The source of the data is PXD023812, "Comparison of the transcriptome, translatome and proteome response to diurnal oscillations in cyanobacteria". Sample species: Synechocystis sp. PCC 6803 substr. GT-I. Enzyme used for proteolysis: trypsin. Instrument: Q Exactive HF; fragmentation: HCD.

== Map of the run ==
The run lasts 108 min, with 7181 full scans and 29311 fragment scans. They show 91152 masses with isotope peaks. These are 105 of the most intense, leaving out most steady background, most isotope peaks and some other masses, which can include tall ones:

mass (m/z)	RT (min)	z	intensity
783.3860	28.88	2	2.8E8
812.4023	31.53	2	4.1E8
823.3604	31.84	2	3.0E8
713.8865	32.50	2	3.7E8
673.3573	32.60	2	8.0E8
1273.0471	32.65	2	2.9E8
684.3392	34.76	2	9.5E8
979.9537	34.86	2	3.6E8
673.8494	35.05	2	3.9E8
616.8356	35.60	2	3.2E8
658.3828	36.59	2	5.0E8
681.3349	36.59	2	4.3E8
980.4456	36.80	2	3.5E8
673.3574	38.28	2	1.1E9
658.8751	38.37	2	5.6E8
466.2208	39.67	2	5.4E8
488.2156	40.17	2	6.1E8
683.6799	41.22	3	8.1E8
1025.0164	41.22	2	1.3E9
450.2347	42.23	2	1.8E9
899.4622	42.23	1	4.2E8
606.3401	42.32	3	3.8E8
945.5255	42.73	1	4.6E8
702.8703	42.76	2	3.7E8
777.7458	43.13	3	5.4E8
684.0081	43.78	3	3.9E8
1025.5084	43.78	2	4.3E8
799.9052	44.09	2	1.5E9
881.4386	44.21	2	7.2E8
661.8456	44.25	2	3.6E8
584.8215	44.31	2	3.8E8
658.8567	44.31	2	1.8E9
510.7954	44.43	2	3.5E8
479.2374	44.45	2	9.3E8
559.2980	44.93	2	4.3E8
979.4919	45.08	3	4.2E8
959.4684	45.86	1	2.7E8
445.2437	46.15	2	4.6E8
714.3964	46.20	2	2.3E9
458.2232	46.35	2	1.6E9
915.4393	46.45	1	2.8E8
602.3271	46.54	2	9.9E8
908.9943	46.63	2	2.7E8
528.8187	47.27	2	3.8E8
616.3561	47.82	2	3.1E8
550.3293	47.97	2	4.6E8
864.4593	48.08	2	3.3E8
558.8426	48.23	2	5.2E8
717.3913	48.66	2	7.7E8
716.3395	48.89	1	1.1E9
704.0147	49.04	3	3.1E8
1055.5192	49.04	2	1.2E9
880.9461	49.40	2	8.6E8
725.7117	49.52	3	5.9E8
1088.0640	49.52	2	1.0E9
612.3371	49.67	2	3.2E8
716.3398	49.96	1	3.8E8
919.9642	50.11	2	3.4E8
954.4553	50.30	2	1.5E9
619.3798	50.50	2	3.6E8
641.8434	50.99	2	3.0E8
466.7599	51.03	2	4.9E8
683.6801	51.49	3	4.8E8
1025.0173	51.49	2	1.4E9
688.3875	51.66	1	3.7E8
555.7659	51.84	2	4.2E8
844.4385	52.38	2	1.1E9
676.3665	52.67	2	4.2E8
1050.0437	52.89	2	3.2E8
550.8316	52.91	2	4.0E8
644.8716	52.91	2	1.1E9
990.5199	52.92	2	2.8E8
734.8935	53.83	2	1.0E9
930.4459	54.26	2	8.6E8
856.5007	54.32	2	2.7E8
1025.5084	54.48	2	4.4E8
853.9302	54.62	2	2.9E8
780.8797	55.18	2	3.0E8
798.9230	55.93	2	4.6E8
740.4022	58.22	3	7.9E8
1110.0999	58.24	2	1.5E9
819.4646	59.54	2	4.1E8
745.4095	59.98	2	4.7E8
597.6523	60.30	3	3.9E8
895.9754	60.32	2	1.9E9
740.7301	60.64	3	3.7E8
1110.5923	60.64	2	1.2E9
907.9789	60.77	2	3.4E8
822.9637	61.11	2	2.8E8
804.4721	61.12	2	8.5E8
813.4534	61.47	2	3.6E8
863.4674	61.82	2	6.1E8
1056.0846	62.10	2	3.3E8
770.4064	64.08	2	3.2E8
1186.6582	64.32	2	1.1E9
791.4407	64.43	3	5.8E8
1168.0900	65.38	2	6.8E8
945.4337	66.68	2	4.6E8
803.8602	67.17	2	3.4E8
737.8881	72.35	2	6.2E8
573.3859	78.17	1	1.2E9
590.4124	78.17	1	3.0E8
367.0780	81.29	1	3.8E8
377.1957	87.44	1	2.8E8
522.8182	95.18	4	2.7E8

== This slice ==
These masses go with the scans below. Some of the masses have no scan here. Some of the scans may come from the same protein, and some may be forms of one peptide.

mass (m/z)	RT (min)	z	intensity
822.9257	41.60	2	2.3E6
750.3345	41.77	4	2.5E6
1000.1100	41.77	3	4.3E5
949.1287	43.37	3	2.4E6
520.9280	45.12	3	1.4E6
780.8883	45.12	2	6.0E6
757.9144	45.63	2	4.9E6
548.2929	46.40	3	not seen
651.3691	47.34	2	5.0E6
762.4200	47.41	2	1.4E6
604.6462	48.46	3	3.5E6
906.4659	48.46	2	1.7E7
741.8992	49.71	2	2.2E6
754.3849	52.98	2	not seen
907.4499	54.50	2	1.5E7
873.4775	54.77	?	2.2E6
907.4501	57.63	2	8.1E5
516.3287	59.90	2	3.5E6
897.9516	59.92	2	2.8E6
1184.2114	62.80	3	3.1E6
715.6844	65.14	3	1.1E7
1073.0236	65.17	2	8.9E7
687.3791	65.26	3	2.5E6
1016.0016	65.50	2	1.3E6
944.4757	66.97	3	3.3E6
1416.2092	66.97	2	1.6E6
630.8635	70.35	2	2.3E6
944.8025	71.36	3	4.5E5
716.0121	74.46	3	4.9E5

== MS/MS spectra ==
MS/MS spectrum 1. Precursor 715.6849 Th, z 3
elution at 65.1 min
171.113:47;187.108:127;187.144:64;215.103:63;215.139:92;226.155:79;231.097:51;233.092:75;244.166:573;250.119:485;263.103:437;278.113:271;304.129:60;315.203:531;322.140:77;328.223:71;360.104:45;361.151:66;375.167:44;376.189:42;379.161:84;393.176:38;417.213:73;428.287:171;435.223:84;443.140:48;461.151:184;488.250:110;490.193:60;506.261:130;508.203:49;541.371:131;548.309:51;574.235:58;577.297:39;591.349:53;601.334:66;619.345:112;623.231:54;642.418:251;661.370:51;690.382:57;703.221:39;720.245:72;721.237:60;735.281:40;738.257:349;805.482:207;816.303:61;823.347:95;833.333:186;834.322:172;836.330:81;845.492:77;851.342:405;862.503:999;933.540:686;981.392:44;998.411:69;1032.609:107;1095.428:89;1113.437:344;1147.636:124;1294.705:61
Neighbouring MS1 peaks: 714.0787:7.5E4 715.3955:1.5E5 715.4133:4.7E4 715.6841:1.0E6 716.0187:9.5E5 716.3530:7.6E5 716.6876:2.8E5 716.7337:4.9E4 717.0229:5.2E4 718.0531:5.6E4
Proposed sequence: NYTEDDIFDVAGYTLIAPK, very strong
Fragment assignments:
171.113 VA internal
187.108 DV-CO internal
187.144 TL-CO internal
215.103 DV internal
215.139 TL internal
226.155 y2-H2O
231.097 TE internal
244.166 y2
250.119 a2
263.103 FD internal
278.113 b2
304.129 GYT-H2O internal
315.203 y3
322.140 GYT internal
328.223 TLI internal
360.104 EDD internal
361.151 b3-H2O
376.189 DIF internal
379.161 b3
393.176 AGYT internal
428.287 y4
435.223 GYTL internal
461.151 TEDD internal
490.193 b4-H2O
508.203 b4
541.371 y5
623.231 b5
642.418 y6
720.245 b6-H2O
721.237 b6-NH3
738.257 b6
805.482 y7
823.347 a7
833.333 b7-H2O
834.322 b7-NH3
851.342 b7
862.503 y8
933.540 y9
981.392 b8-NH3
998.411 b8
1032.609 y10
1095.428 b9-H2O
1113.437 b9
1147.636 y11
1294.705 y12

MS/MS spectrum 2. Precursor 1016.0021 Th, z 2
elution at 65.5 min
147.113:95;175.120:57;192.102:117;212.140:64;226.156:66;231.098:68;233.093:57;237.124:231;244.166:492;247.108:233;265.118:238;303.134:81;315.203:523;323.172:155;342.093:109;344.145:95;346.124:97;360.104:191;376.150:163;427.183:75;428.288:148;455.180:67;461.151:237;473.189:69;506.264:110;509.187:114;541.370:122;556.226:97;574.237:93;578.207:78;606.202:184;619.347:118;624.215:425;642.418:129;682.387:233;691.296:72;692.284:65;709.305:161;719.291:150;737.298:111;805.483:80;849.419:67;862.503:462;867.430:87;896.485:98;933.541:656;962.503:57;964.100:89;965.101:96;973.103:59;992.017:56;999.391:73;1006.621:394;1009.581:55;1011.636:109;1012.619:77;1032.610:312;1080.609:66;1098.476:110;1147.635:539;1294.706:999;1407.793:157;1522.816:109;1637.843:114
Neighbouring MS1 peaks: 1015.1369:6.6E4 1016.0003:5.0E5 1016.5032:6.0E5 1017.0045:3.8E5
Compared with scan 1, the neutral mass is about 114.04 Da lighter. Shared peaks include scan 1's y5, y6, y7, y8, y9, y10, y11 and y12. Shifted by that mass: scan 1's b3 to 265.118 (b2 here), b5 to 509.187 (b4 here), b6 to 624.215 (b5 here), b7 to 737.298 (b6 here), b9 to 999.391 (b8 here).
Proposed sequence: YTEDDIFDVAGYTLIAPK, very strong
Fragment assignments:
147.113 y1
226.156 y2-H2O
231.098 TE internal
237.124 a2
244.166 y2
247.108 b2-H2O
265.118 b2
315.203 y3
342.093 EDD-H2O internal
344.145 DDI internal
346.124 TED internal
360.104 EDD internal
376.150 b3-H2O
428.288 y4
461.151 TEDD internal
473.189 EDDI internal
509.187 b4
541.370 y5
606.202 b5-H2O
624.215 b5
642.418 y6
709.305 a6
719.291 b6-H2O
737.298 b6
805.483 y7
862.503 y8
933.541 y9
999.391 b8
1032.610 y10
1147.635 y11
1294.706 y12
1407.793 y13
1522.816 y14
1637.843 y15

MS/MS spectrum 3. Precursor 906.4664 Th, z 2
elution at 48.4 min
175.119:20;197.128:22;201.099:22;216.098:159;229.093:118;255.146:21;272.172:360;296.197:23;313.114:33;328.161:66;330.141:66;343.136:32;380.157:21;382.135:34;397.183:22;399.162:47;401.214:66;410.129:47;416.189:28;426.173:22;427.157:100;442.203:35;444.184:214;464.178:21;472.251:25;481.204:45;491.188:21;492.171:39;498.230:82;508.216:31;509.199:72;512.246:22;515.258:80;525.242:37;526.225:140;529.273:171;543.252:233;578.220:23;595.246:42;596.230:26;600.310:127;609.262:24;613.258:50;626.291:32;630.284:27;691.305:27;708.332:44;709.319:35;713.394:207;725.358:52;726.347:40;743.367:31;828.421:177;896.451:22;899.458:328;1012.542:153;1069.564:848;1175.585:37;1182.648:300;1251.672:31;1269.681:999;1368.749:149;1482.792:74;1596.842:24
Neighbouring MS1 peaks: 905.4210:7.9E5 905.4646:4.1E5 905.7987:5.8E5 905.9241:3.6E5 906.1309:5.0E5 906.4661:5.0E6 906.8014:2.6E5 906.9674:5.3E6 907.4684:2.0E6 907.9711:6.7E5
Proposed sequence: TNNNVSLGLADLAGAEPR, very strong
Fragment assignments:
175.119 y1
201.099 NN-CO internal
216.098 b2
229.093 NN internal
255.146 y2-NH3
272.172 y2
313.114 b3-NH3
328.161 NNV internal
330.141 b3
343.136 NNN internal
401.214 y3
416.189 a4
426.173 b4-H2O
427.157 b4-NH3
442.203 NNNV internal
444.184 b4
472.251 y4
512.246 y5-NH3
515.258 a5
525.242 b5-H2O
526.225 b5-NH3
529.273 y5
543.252 b5
600.310 y6
613.258 b6-NH3
630.284 b6
713.394 y7
725.358 b7-H2O
726.347 b7-NH3
743.367 b7
828.421 y8
896.451 b9-NH3
899.458 y9
1012.542 y10
1069.564 y11
1182.648 y12
1251.672 y13-H2O
1269.681 y13
1368.749 y14
1482.792 y15
1596.842 y16

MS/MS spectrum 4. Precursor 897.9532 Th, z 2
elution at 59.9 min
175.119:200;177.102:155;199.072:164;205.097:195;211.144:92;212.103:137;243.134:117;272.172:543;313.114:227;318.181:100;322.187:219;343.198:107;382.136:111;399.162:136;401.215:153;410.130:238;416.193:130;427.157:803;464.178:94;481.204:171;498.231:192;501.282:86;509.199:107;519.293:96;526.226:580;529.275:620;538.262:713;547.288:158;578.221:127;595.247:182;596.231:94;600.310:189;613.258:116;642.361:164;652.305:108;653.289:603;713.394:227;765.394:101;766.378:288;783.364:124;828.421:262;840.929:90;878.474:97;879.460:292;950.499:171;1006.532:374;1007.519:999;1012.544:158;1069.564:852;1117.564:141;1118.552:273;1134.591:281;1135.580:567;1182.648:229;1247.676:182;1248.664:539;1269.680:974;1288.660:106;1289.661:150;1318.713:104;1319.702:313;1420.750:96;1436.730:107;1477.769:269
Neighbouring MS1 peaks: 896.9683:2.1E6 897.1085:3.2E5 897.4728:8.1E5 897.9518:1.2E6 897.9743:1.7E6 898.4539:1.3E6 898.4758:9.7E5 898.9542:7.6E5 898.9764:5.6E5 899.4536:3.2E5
Against scan 3, this peptide measures about 17.03 Da lighter. Recurring here: scan 3's y5, y6, y7, y8, y10, y11, y12 and y13. Moved by the same mass: that scan's b2 to 199.072, b3 to 313.114, b4 to 427.157, b5 to 526.226, b6 to 613.258.
Proposed sequence: TN(-nh3)NNVSLGLADLAGAEPR, weak or TNN(-nh3)NVSLGLADLAGAEPR, very weak
Fragment assignments (first sequence):
175.119 y1
199.072 b2
272.172 y2
313.114 b3
399.162 a4
401.215 y3
410.130 b4-NH3
427.157 b4
498.231 a5
509.199 b5-NH3
526.226 b5
529.275 y5
595.247 b6-H2O
596.231 b6-NH3
600.310 y6
613.258 b6
713.394 y7
783.364 b8
828.421 y8
1012.544 y10
1069.564 y11
1182.648 y12
1269.680 y13

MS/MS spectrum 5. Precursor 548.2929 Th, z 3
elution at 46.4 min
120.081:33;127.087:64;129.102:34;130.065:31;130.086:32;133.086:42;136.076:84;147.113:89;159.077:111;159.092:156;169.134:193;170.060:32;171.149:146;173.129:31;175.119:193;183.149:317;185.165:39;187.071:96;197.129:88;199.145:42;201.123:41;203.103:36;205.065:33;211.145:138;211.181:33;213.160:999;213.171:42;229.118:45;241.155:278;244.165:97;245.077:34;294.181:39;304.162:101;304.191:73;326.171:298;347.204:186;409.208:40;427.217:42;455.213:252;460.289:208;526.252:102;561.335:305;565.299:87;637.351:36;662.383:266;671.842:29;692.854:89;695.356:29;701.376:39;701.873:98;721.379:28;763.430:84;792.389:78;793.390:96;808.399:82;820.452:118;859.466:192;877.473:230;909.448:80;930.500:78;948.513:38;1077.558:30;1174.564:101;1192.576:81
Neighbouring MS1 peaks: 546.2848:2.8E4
Proposed sequence: (+26)-TIPLDEAGGTTTLTAR, moderate
Fragment assignments:
159.077 GT internal
175.119 y1
183.149 IP-CO internal
201.123 LD-CO internal
203.103 TT internal
211.145 IP internal
213.160 a2
229.118 LD internal
241.155 b2
245.077 DE internal
326.171 PLD internal
347.204 y3
455.213 PLDE internal
460.289 y4
526.252 PLDEA internal
561.335 y5
662.383 y6
692.854 y14-H2O^2+
695.356 b6
763.430 y7
820.452 y8
859.466 y9-H2O
877.473 y9
930.500 y10-H2O
948.513 y10
1077.558 y11
1174.564 y12-H2O
1192.576 y12

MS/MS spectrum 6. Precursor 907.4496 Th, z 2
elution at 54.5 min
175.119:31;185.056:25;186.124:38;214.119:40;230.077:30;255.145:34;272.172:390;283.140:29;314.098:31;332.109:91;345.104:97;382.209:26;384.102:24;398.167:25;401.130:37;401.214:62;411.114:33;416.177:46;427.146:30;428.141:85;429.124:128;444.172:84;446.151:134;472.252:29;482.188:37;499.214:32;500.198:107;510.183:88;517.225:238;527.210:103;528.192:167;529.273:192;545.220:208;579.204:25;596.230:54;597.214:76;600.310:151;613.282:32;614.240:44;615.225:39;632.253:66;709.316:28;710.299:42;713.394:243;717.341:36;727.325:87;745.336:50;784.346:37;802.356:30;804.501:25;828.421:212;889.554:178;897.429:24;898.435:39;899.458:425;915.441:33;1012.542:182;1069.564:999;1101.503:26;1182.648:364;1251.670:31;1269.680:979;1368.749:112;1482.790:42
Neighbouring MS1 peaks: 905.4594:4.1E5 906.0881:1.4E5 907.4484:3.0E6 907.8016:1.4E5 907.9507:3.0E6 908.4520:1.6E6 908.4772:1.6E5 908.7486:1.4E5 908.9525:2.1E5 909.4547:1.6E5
Against scan 3, this peptide measures about 1.97 Da heavier. Shared peaks include scan 3's y8, y9, y10, y11, y12, y13, y14 and y15. Moved by the same mass: that scan's b3 to 332.109, b4 to 446.151, b5 to 545.220, b6 to 632.253, b7 to 745.336.
Proposed sequence: TN(deam)N(deam)NVSLGLADLAGAEPR, very strong
Fragment assignments:
175.119 y1
186.124 NV-CO internal
214.119 NV internal
230.077 N(deam)N internal
255.145 y2-NH3
272.172 y2
314.098 b3-H2O
332.109 b3
345.104 N(deam)N(deam)N internal
401.214 y3
416.177 N(deam)NVS internal
428.141 b4-H2O
429.124 b4-NH3
444.172 N(deam)N(deam)NV internal
446.151 b4
472.252 y4
517.225 a5
527.210 b5-H2O
528.192 b5-NH3
529.273 y5
545.220 b5
600.310 y6
614.240 b6-H2O
615.225 b6-NH3
632.253 b6
713.394 y7
717.341 a7
727.325 b7-H2O
745.336 b7
784.346 b8-H2O
802.356 b8
828.421 y8
897.429 b9-H2O
899.458 y9
915.441 b9
1012.542 y10
1069.564 y11
1101.503 b11
1182.648 y12
1251.670 y13-H2O
1269.680 y13
1368.749 y14
1482.790 y15

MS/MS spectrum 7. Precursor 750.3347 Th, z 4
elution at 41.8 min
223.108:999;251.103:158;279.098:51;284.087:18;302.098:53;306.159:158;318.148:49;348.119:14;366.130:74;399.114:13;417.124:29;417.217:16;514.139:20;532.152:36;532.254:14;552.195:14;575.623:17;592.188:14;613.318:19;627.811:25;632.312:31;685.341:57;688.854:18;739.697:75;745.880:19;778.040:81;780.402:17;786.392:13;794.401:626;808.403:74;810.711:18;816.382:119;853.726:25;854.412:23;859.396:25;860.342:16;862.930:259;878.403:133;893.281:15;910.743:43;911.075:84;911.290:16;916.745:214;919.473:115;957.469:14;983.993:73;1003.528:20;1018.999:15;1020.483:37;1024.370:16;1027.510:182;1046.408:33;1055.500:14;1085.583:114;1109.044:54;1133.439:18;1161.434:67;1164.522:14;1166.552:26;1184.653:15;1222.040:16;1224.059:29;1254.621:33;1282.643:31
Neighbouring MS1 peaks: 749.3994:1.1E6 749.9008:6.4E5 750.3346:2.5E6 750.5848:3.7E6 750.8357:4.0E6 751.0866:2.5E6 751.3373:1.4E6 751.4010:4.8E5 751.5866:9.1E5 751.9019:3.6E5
Proposed sequence: SYDGEDDYSELHPNISRPDIYPEMR, very strong
Fragment assignments:
223.108 a2
251.103 b2
279.098 YD internal
284.087 DGE-H2O internal
302.098 DGE internal
306.159 y2
348.119 b3-H2O
366.130 b3
417.124 DGED internal
532.254 y4
552.195 b5
575.623 y14^3+
613.318 y15^3+
632.312 y10^2+
685.341 y17^3+
688.854 y11^2+
739.697 y18^3+
745.880 y12^2+
778.040 y19^3+
794.401 y13^2+
808.403 y6
816.382 y20^3+
854.412 y14-NH3^2+
859.396 y21^3+
862.930 y14^2+
878.403 y22^3+
916.745 y23^3+
919.473 y15^2+
983.993 y16^2+
1018.999 y17-NH3^2+
1020.483 y8
1027.510 y17^2+
1109.044 y18^2+
1166.552 y19^2+
1224.059 y20^2+

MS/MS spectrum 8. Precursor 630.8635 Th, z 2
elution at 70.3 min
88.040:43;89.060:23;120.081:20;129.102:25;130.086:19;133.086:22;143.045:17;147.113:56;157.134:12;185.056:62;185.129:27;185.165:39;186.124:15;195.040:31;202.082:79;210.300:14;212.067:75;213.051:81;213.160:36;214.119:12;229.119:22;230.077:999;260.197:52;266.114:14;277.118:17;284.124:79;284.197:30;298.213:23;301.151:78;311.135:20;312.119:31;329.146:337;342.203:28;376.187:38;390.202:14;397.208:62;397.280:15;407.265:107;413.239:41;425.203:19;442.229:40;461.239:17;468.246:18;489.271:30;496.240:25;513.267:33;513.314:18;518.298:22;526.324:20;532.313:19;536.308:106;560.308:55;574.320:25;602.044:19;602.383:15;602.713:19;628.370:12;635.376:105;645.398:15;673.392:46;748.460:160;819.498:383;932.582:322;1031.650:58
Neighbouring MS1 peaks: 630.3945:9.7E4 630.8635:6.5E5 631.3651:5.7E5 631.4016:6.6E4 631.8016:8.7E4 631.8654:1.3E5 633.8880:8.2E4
Proposed sequence: DNVLALVEFLK, very strong
Fragment assignments:
88.040 a1
120.081 imm F
129.102 y1-H2O
130.086 y1-NH3
147.113 y1
157.134 LA-CO internal
185.129 LA internal
185.165 VL-CO internal
186.124 NV-CO internal
202.082 a2
212.067 b2-H2O
213.051 b2-NH3
213.160 VL internal
214.119 NV internal
229.119 VE internal
230.077 b2
260.197 y2
277.118 EF internal
284.197 VLA internal
298.213 LAL internal
301.151 a3
311.135 b3-H2O
312.119 b3-NH3
329.146 b3
342.203 LVE internal
376.187 VEF internal
390.202 EFL internal
397.280 VLAL internal
407.265 y3
413.239 ALVE internal
425.203 b4-NH3
442.229 b4
489.271 LVEF internal
496.240 b5-NH3
513.267 b5
518.298 y4-H2O
536.308 y4
635.376 y5
748.460 y6
819.498 y7
932.582 y8
1031.650 y9

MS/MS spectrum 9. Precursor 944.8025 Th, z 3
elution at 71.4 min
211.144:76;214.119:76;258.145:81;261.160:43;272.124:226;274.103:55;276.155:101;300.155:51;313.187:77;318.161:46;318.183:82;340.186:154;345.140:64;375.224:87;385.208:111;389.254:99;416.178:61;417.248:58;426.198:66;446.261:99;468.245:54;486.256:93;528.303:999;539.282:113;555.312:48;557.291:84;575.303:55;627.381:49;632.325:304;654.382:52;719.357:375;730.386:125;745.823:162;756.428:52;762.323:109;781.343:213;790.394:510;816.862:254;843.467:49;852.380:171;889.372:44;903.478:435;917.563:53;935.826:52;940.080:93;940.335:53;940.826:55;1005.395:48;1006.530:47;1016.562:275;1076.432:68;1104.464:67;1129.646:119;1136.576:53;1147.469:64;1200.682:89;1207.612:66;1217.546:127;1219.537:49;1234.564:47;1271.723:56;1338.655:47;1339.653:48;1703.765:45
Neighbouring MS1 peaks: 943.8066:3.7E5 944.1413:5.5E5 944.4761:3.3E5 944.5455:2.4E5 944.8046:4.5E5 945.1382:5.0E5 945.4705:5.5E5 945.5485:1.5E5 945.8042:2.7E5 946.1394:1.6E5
Proposed sequence: DGVLTAGN(deam)C(cam)SQITDGAAALLLASGEAVEK, strong
Fragment assignments:
214.119 AAA internal
258.145 y2-H2O
272.124 b3
274.103 TDG internal
276.155 y2
300.155 EAV internal
345.140 TAGN(deam) internal
375.224 y3
385.208 b4
446.261 y4
468.245 b5-H2O
486.256 b5
539.282 b6-H2O
557.291 b6
575.303 y5
632.325 y6
719.357 y7
790.394 y8
889.372 b9
903.478 y9
1016.562 y10
1104.464 b11
1129.646 y11
1200.682 y12
1217.546 b12
1271.723 y13
1703.765 b18

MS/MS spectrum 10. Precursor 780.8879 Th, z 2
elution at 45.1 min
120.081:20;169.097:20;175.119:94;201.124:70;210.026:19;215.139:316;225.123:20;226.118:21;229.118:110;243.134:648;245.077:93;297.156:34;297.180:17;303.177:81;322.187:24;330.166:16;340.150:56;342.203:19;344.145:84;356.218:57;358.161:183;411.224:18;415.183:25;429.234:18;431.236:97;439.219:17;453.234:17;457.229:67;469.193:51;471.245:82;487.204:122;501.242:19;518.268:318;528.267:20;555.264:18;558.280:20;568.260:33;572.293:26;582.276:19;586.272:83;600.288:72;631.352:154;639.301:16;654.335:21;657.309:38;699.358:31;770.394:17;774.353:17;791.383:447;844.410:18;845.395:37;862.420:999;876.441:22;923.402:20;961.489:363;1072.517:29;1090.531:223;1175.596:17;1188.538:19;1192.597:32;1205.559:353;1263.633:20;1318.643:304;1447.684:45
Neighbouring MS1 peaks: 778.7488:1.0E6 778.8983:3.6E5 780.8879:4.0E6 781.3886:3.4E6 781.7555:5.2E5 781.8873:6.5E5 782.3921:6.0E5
Proposed sequence: IELDEVAC(cam)LSQQR, very strong
Fragment assignments:
175.119 y1
201.124 LS internal
215.139 a2
225.123 b2-H2O
229.118 LD internal
243.134 b2
245.077 DE internal
303.177 y2
340.150 ELD-H2O internal
344.145 DEV internal
356.218 b3
358.161 ELD internal
415.183 DEVA internal
431.236 y3
453.234 b4-H2O
457.229 LDEV internal
471.245 b4
487.204 ELDE internal
501.242 y4-NH3
518.268 y4
572.293 a5
582.276 b5-H2O
600.288 b5
631.352 y5
699.358 b6
770.394 b7
774.353 y6-NH3
791.383 y6
844.410 y7-H2O
845.395 y7-NH3
862.420 y7
961.489 y8
1072.517 y9-H2O
1090.531 y9
1188.538 y10-NH3
1205.559 y10
1318.643 y11
1447.684 y12

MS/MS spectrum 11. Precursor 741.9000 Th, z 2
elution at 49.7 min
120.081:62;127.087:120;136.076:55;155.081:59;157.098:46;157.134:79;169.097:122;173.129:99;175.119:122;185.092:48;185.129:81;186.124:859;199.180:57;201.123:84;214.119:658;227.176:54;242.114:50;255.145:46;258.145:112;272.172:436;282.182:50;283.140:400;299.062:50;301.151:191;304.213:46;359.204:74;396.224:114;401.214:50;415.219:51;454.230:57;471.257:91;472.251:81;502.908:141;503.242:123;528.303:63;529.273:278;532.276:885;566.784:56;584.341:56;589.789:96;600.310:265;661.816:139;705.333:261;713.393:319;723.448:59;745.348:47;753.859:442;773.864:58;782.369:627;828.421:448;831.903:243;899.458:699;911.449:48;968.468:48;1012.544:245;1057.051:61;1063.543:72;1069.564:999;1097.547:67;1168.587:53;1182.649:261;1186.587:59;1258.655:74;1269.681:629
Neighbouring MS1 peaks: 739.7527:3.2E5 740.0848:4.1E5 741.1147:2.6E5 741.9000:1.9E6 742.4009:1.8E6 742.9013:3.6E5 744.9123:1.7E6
Compared with scan 3, the neutral mass is about 329.13 Da lighter. Recurring here: scan 3's y6, y7, y8, y9, y10, y11, y12 and y13. Moved by the same mass: scan 3's b5 to 214.119 (b2 here), b6 to 301.151 (b3 here).
Proposed sequence: NVSLGLADLAGAEPR, very strong
Fragment assignments:
157.134 LA-CO internal
173.129 SL-CO internal
175.119 y1
185.129 LA internal
186.124 a2
201.123 SL internal
214.119 b2
255.145 y2-NH3
258.145 SLG internal
272.172 y2
283.140 b3-H2O
301.151 b3
396.224 b4-H2O
401.214 y3
454.230 b5-NH3
471.257 b5
472.251 y4
529.273 y5
584.341 b6
600.310 y6
713.393 y7
828.421 y8
899.458 y9
1012.544 y10
1069.564 y11
1182.649 y12
1269.681 y13

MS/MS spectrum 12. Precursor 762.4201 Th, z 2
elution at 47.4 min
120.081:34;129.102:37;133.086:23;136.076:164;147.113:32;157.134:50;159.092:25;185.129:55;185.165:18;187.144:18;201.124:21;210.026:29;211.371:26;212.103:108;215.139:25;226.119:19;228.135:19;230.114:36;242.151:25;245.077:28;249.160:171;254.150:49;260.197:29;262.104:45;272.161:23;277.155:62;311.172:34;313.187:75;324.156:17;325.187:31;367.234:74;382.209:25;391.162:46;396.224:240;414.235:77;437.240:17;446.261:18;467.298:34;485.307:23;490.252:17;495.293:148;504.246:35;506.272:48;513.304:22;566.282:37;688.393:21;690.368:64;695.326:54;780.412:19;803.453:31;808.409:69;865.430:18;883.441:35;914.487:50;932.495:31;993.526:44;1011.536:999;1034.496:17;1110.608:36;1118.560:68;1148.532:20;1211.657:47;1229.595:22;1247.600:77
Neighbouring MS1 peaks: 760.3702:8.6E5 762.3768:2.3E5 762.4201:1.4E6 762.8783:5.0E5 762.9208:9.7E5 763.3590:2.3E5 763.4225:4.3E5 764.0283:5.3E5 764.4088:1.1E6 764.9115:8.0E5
Proposed sequence: ALQTVPPELEELGK, very strong
Fragment assignments:
129.102 y1-H2O
147.113 y1
157.134 a2
185.129 b2
201.124 TV internal
212.103 QT-H2O internal
230.114 QT internal
242.151 LQ internal
313.187 b3
324.156 PPE internal
396.224 b4-H2O
414.235 b4
437.240 PPEL internal
446.261 y4
485.307 a5
495.293 b5-H2O
506.272 y9^2+
513.304 b5
566.282 PPELE internal
688.393 y6
695.326 PPELEE internal
914.487 y8
993.526 y9-H2O
1011.536 y9
1110.608 y10
1211.657 y11

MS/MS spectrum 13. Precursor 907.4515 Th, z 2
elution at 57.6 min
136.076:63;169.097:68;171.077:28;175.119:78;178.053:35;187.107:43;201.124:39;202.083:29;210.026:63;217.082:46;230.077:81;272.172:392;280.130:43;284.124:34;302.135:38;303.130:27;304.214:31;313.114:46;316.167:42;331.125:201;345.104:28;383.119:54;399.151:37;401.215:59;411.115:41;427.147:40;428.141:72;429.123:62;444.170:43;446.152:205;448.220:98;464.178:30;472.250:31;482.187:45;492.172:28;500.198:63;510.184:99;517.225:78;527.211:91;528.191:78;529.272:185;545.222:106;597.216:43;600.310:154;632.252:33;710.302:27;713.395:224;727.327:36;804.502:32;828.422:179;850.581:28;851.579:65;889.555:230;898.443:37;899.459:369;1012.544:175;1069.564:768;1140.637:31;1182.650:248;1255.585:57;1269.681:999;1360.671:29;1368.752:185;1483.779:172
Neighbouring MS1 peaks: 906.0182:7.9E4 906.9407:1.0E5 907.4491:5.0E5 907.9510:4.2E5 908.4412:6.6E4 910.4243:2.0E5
The same precursor as scan 6, but 3 min later. A modification may sit on another residue here, which would move the fragments between the two sites. The peaks in common include that scan's y7, y8, y9, y10, y11, y12, y13 and y14.
Proposed sequence: TN(deam)NN(deam)VSLGLADLAGAEPR, strong
Fragment assignments:
169.097 VS-H2O internal
175.119 y1
187.107 VS internal
201.124 SL internal
202.083 N(deam)N-CO internal
217.082 b2
230.077 N(deam)N internal
272.172 y2
284.124 N(deam)VS-H2O internal
302.135 N(deam)VS internal
303.130 a3
313.114 b3-H2O
331.125 b3
345.104 N(deam)NN(deam) internal
401.215 y3
428.141 b4-H2O
429.123 b4-NH3
444.170 N(deam)NN(deam)V internal
446.152 b4
472.250 y4
517.225 a5
527.211 b5-H2O
528.191 b5-NH3
529.272 y5
545.222 b5
600.310 y6
632.252 b6
713.395 y7
727.327 b7-H2O
828.422 y8
898.443 parent-H2O^2+
899.459 y9
1012.544 y10
1069.564 y11
1182.650 y12
1269.681 y13
1368.752 y14
1483.779 y15

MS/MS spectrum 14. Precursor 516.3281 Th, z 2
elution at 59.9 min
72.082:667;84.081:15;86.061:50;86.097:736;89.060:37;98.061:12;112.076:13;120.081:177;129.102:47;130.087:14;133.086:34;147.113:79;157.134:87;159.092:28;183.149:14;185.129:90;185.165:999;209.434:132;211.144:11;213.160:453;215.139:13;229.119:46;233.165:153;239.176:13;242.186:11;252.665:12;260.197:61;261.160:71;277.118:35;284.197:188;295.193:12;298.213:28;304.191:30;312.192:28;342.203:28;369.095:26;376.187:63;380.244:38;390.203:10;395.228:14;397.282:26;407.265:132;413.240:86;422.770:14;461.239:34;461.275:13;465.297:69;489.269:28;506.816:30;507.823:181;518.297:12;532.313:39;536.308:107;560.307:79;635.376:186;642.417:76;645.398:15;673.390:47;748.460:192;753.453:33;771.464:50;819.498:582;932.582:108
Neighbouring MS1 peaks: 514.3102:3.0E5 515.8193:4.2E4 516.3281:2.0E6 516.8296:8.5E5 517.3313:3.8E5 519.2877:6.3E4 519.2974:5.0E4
Compared with scan 8, this peptide measures about 229.07 Da lighter. Shared peaks include that scan's y1, y2, y3, y4, y5, y6, y7 and y8. Shifted by that mass: scan 8's b4 to 213.160 (b2 here), b5 to 284.197 (b3 here).
Proposed sequence: VLALVEFLK, very strong
Fragment assignments:
72.082 imm V
84.081 imm K-NH3
86.097 imm L/I
120.081 imm F
129.102 y1-H2O
130.087 y1-NH3
147.113 y1
157.134 LA-CO internal
185.129 LA internal
185.165 a2
213.160 b2
229.119 VE internal
233.165 FL-CO internal
242.186 y2-H2O
260.197 y2
261.160 FL internal
277.118 EF internal
284.197 b3
298.213 LAL internal
342.203 LVE internal
376.187 VEF internal
390.203 EFL internal
397.282 b4
407.265 y3
413.240 ALVE internal
489.269 LVEF internal
518.297 y4-H2O
536.308 y4
635.376 y5
748.460 y6
819.498 y7
932.582 y8

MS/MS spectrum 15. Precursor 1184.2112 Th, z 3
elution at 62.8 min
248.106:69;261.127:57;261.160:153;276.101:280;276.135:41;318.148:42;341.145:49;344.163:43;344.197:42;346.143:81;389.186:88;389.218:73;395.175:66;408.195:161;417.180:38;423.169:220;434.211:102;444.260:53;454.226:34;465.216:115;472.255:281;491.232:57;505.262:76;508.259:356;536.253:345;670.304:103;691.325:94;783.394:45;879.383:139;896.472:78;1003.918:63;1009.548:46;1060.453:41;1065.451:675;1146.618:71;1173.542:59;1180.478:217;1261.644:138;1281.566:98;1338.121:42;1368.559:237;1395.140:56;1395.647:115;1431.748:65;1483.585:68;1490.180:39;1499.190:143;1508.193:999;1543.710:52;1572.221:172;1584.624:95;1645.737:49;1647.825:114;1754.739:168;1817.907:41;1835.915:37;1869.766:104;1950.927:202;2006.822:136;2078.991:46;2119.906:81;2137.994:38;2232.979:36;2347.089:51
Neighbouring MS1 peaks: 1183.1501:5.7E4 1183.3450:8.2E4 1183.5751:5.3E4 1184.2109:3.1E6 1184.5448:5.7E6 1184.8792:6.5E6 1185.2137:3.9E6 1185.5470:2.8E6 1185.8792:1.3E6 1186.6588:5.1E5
Proposed sequence: FLM(ox)GAPENLTDLLLHDGLTDSTN(deam)GEGMGEQTEK, very strong
Fragment assignments:
261.127 LM(ox) internal
261.160 b2
276.101 M(ox)GA internal
318.148 LM(ox)G internal
341.145 PEN internal
344.197 b3-CH4SO
389.186 LM(ox)GA internal
408.195 b3
454.226 PENL internal
465.216 b4
472.255 b5-CH4SO
505.262 y4
508.259 a5
536.253 b5
670.304 PENLTD internal
691.325 y6
879.383 y8
1003.918 y19^2+
1060.453 y20^2+
1065.451 y10
1173.542 y22^2+
1180.478 y11
1338.121 y25^2+
1368.559 y13
1395.140 y26^2+
1395.647 y26^2+ M+1
1483.585 y14
1499.190 y28-H2O^2+
1508.193 y28^2+
1543.710 y29^2+
1572.221 y30^2+
1584.624 y15
1645.737 y31^2+
1754.739 y17
1869.766 y18
2006.822 y19
2119.906 y20
2232.979 y21

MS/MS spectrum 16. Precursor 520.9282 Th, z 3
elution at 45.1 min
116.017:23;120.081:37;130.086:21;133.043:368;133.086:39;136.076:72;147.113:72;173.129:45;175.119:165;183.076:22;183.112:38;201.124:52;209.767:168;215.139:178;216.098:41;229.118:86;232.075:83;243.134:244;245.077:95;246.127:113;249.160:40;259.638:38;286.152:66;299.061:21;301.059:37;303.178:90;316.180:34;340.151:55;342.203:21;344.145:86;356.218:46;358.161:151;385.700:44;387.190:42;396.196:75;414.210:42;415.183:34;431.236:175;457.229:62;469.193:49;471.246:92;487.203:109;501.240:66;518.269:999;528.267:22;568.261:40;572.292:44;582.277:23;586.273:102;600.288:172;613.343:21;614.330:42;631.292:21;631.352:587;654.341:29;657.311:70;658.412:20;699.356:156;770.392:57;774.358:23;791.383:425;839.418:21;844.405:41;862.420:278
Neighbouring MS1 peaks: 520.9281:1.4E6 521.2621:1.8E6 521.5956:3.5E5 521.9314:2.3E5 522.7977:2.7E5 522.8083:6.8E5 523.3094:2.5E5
Same neutral mass as scan 10, in a different charge state and at about the same time. The peaks in common include that scan's b7, y1, y2, y3, y4, y5, y6 and y7.
Proposed sequence: IELDEVAC(cam)LSQQR, very strong
Fragment assignments:
133.043 imm C(cam)
173.129 LS-CO internal
175.119 y1
183.112 LS-H2O internal
201.124 LS internal
215.139 a2
216.098 SQ internal
229.118 LD internal
232.075 AC(cam) internal
243.134 b2
245.077 DE internal
259.638 y4^2+
286.152 y2-NH3
303.178 y2
316.180 y5^2+
340.151 ELD-H2O internal
344.145 DEV internal
356.218 b3
358.161 ELD internal
387.190 y6-H2O^2+
396.196 y6^2+
414.210 y3-NH3
415.183 DEVA internal
431.236 y3
457.229 LDEV internal
471.246 b4
487.203 ELDE internal
501.240 y4-NH3
518.269 y4
572.292 a5
582.277 b5-H2O
600.288 b5
613.343 y5-H2O
614.330 y5-NH3
631.352 y5
699.356 b6
770.392 b7
774.358 y6-NH3
791.383 y6
844.405 y7-H2O
862.420 y7

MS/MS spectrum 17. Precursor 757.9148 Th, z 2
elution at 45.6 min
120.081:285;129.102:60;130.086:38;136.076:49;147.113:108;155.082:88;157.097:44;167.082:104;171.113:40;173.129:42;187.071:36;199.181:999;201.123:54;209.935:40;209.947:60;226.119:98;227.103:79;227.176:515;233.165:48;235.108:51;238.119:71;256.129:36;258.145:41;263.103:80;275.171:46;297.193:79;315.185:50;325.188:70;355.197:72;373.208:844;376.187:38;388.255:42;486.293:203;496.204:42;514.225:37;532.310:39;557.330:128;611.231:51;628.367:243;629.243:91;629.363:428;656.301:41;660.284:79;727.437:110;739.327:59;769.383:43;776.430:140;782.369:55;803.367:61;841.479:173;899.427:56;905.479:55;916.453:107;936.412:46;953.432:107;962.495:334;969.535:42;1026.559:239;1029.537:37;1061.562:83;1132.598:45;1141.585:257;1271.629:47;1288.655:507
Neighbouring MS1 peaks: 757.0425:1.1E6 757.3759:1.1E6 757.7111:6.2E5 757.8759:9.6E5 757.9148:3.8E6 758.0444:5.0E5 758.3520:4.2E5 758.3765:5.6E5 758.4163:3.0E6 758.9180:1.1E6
Proposed sequence: IIFDGQNVAALPEK, very strong
Fragment assignments:
120.081 imm F
129.102 y1-H2O
130.086 y1-NH3
147.113 y1
171.113 VA internal
199.181 a2
227.103 PE internal
227.176 b2
235.108 FD-CO internal
258.145 y2-H2O
263.103 FD internal
355.197 y3-H2O
373.208 y3
376.187 IFD internal
486.293 y4
557.330 y5
628.367 y6
727.437 y7
841.479 y8
969.535 y9
1026.559 y10
1029.537 b10
1141.585 y11
1271.629 y12-NH3
1288.655 y12

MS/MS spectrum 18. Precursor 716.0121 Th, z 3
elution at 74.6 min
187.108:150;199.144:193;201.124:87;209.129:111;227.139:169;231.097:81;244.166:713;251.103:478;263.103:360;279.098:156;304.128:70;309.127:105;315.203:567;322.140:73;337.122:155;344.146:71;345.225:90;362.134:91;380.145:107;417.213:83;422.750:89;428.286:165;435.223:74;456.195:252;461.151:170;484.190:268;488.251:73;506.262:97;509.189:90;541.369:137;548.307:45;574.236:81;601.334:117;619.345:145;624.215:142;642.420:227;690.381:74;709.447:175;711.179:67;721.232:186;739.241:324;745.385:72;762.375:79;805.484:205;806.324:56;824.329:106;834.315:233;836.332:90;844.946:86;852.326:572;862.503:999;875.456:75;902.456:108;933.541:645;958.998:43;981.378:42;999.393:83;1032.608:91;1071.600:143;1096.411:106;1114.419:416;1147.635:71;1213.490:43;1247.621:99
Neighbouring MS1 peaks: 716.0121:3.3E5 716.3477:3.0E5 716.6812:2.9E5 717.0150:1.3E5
Compared with scan 1, this peptide measures about 0.98 Da heavier. Shared peaks include that scan's y4, y5, y6, y7, y8, y9, y10 and y11. Moved by the same mass: that scan's b2 to 279.098, b3 to 380.145, b4 to 509.189, b5 to 624.215, b6 to 739.241.
Proposed sequence: N(deam)YTEDDIFDVAGYTLIAPK, very strong
Fragment assignments:
227.139 y2-NH3
231.097 TE internal
244.166 y2
251.103 a2
263.103 FD internal
279.098 b2
304.128 GYT-H2O internal
315.203 y3
322.140 GYT internal
344.146 DDI internal
362.134 b3-H2O
380.145 b3
422.750 y8-H2O^2+
428.286 y4
435.223 GYTL internal
461.151 TEDD internal
509.189 b4
541.369 y5
624.215 b5
642.420 y6
721.232 b6-H2O
739.241 b6
805.484 y7
824.329 a7
834.315 b7-H2O
852.326 b7
862.503 y8
933.541 y9
981.378 b8-H2O
999.393 b8
1032.608 y10
1096.411 b9-H2O
1114.419 b9
1147.635 y11
1213.490 b10

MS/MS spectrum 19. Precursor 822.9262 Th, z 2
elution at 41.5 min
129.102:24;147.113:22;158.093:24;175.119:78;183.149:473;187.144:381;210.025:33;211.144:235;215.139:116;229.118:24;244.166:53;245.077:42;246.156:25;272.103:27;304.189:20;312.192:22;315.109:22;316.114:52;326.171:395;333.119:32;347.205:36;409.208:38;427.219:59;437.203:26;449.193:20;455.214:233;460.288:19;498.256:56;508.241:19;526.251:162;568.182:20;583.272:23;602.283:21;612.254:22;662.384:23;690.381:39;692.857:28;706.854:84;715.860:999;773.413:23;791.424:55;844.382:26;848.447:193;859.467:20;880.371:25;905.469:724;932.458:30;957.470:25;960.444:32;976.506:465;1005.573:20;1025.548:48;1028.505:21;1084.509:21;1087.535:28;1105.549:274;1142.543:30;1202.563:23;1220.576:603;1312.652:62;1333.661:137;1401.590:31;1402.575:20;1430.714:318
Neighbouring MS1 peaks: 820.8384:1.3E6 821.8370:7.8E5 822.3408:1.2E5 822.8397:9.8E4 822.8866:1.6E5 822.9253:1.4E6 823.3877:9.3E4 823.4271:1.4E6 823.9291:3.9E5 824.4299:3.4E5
Proposed sequence: TIPLDEAGGT(fo)TTLTAR, weak or TIPLDEAGGTT(fo)TLTAR, very weak or TIPLDEAGGTTT(fo)LTAR, very weak
Fragment assignments (first sequence):
158.093 y1-NH3
175.119 y1
183.149 IP-CO internal
187.144 a2
211.144 IP internal
215.139 b2
229.118 LD internal
245.077 DE internal
246.156 y2
312.192 b3
316.114 DEA internal
326.171 PLD internal
347.205 y3
455.214 PLDE internal
460.288 y4
526.251 PLDEA internal
583.272 PLDEAG internal
602.283 y12-NH3^2+
662.384 y6
706.854 y14-H2O^2+
715.860 y14^2+
773.413 y7-H2O
791.424 y7
848.447 y8
905.469 y9
976.506 y10
1084.509 b11
1087.535 y11-H2O
1105.549 y11
1202.563 y12-H2O
1220.576 y12
1333.661 y13
1430.714 y14

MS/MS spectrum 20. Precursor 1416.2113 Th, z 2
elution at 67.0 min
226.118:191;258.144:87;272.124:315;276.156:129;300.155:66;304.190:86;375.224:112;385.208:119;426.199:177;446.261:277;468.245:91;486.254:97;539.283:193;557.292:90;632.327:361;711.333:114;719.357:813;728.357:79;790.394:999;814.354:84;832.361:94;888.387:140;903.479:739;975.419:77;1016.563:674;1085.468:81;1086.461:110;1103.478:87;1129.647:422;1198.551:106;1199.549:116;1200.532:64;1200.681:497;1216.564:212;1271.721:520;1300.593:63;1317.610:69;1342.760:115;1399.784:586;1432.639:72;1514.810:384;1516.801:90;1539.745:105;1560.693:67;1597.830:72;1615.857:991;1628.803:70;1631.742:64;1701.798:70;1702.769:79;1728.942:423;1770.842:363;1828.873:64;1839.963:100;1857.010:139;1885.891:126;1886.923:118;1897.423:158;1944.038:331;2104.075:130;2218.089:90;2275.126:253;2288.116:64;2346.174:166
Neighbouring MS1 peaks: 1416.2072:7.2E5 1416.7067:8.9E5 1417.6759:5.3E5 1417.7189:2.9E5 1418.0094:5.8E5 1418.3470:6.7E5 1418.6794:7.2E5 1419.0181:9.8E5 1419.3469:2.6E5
Against scan 9, this peptide measures about 0.98 Da lighter. Recurring here: scan 9's y6, y7, y8, y9, y10, y11, y12 and y13. Shifted by that mass: that scan's b9 to 888.387, b11 to 1103.478, b12 to 1216.564, b18 to 1702.769.
Proposed sequence: DGVLTAGNC(cam)SQITDGAAALLLASGEAVEK, very strong
Fragment assignments:
258.144 y2-H2O
272.124 b3
276.156 y2
300.155 EAV internal
375.224 y3
385.208 b4
446.261 y4
468.245 b5-H2O
486.254 b5
539.283 b6-H2O
557.292 b6
632.327 y6
711.333 b8-NH3
719.357 y7
728.357 b8
790.394 y8
888.387 b9
903.479 y9
975.419 b10
1016.563 y10
1085.468 b11-H2O
1086.461 b11-NH3
1103.478 b11
1129.647 y11
1198.551 b12-H2O
1199.549 b12-H2O M+1
1200.681 y12
1216.564 b12
1271.721 y13
1300.593 b13-NH3
1317.610 b13
1342.760 y14
1399.784 y15
1432.639 b14
1514.810 y16
1560.693 b16
1597.830 y17-H2O
1615.857 y17
1631.742 b17
1702.769 b18
1728.942 y18
1839.963 y19-NH3
1857.010 y19
1944.038 y20
2104.075 y21
2218.089 y22
2275.126 y23
2346.174 y24

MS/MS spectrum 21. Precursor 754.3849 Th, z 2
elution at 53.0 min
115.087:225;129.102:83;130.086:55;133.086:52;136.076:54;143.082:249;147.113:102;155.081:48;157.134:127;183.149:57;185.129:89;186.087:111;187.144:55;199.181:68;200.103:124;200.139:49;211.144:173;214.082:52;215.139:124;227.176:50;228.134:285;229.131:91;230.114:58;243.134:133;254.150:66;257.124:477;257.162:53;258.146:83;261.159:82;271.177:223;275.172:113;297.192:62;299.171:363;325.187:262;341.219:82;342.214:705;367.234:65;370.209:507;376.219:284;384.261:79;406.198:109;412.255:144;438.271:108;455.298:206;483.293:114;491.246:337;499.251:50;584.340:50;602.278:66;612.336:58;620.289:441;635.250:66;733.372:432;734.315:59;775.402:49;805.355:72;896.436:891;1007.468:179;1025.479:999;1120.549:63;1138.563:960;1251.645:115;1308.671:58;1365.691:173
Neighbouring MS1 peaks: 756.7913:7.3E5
Proposed sequence: AAGGLLEYIEDTQK, very strong
Fragment assignments:
115.087 a2
129.102 y1-H2O
130.086 y1-NH3
136.076 imm Y
143.082 b2
147.113 y1
186.087 AGG internal
199.181 LL-CO internal
200.103 b3
215.139 LE-CO internal
227.176 LL internal
228.134 GGL internal
229.131 a4
230.114 TQ internal
243.134 LE internal
257.124 b4
257.162 y2-H2O
258.146 y2-NH3
275.172 y2
299.171 AGGL internal
341.219 GGLL internal
342.214 a5
370.209 b5
376.219 y3
406.198 LEY internal
455.298 a6
483.293 b6
491.246 y4
584.340 a7
602.278 y5-H2O
612.336 b7
620.289 y5
733.372 y6
775.402 b8
896.436 y7
1007.468 y8-H2O
1025.479 y8
1120.549 y9-H2O
1138.563 y9
1251.645 y10
1308.671 y11
1365.691 y12

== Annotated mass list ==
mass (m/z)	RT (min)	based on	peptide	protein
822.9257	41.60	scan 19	TIPLDEAGGT(fo)TTLTAR (site uncertain)	psbV
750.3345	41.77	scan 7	SYDGEDDYSELHPNISRPDIYPEMR	psbV
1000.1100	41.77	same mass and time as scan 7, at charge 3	SYDGEDDYSELHPNISRPDIYPEMR	psbV
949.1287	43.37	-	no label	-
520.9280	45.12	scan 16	IELDEVAC(cam)LSQQR	phaA
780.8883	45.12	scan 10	IELDEVAC(cam)LSQQR	phaA
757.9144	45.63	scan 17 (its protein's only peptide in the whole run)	IIFDGQNVAALPEK	ABC transporter (P73220) (rests on one peptide)
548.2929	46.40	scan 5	(+26)-TIPLDEAGGTTTLTAR (uncertain)	psbV, if the peptide is right
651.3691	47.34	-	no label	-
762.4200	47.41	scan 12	ALQTVPPELEELGK	mutS
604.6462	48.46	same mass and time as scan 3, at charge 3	TNNNVSLGLADLAGAEPR	psbV
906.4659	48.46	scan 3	TNNNVSLGLADLAGAEPR	psbV
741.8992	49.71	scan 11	NVSLGLADLAGAEPR	psbV
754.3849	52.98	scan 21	AAGGLLEYIEDTQK	mutS
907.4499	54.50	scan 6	TN(deam)N(deam)NVSLGLADLAGAEPR	psbV
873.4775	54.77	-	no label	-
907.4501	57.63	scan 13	TN(deam)NN(deam)VSLGLADLAGAEPR	psbV
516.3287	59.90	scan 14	VLALVEFLK	psbV
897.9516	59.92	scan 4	TN(-nh3)NNVSLGLADLAGAEPR (uncertain)	psbV, if the peptide is right
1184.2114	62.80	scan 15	FLM(ox)GAPENLTDLLLHDGLTDSTN(deam)GEGMGEQTEK	phaA
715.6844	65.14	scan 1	NYTEDDIFDVAGYTLIAPK	psbV
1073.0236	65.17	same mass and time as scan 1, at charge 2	NYTEDDIFDVAGYTLIAPK	psbV
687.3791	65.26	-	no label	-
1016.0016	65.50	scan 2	YTEDDIFDVAGYTLIAPK	psbV
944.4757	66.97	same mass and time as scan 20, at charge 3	DGVLTAGNC(cam)SQITDGAAALLLASGEAVEK	phaA
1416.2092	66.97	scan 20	DGVLTAGNC(cam)SQITDGAAALLLASGEAVEK	phaA
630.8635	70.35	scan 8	DNVLALVEFLK	psbV
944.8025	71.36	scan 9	DGVLTAGN(deam)C(cam)SQITDGAAALLLASGEAVEK	phaA
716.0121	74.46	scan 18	N(deam)YTEDDIFDVAGYTLIAPK	psbV

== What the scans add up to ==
- Scans 1, 2, 3, 6, 7, 8, 11, 13, 14, 18 and 19: 8 peptides of Photosystem II extrinsic protein V (psbV, Q55013). These scans cover residues 34-49, 73-90, 92-102 and 106-149 of its 160 residues. Scans 4 and 5 may belong here too.
- Scans 9, 10, 15, 16 and 20: 3 peptides of Acetyl-CoA acetyltransferase (phaA, P73825). These scans cover residues 135-167, 177-189 and 242-270 of its 396 residues.
- Scans 12 and 21: 2 peptides of DNA mismatch repair protein MutS (mutS, P73769). These scans cover residues 269-282 and 429-442 of its 878 residues.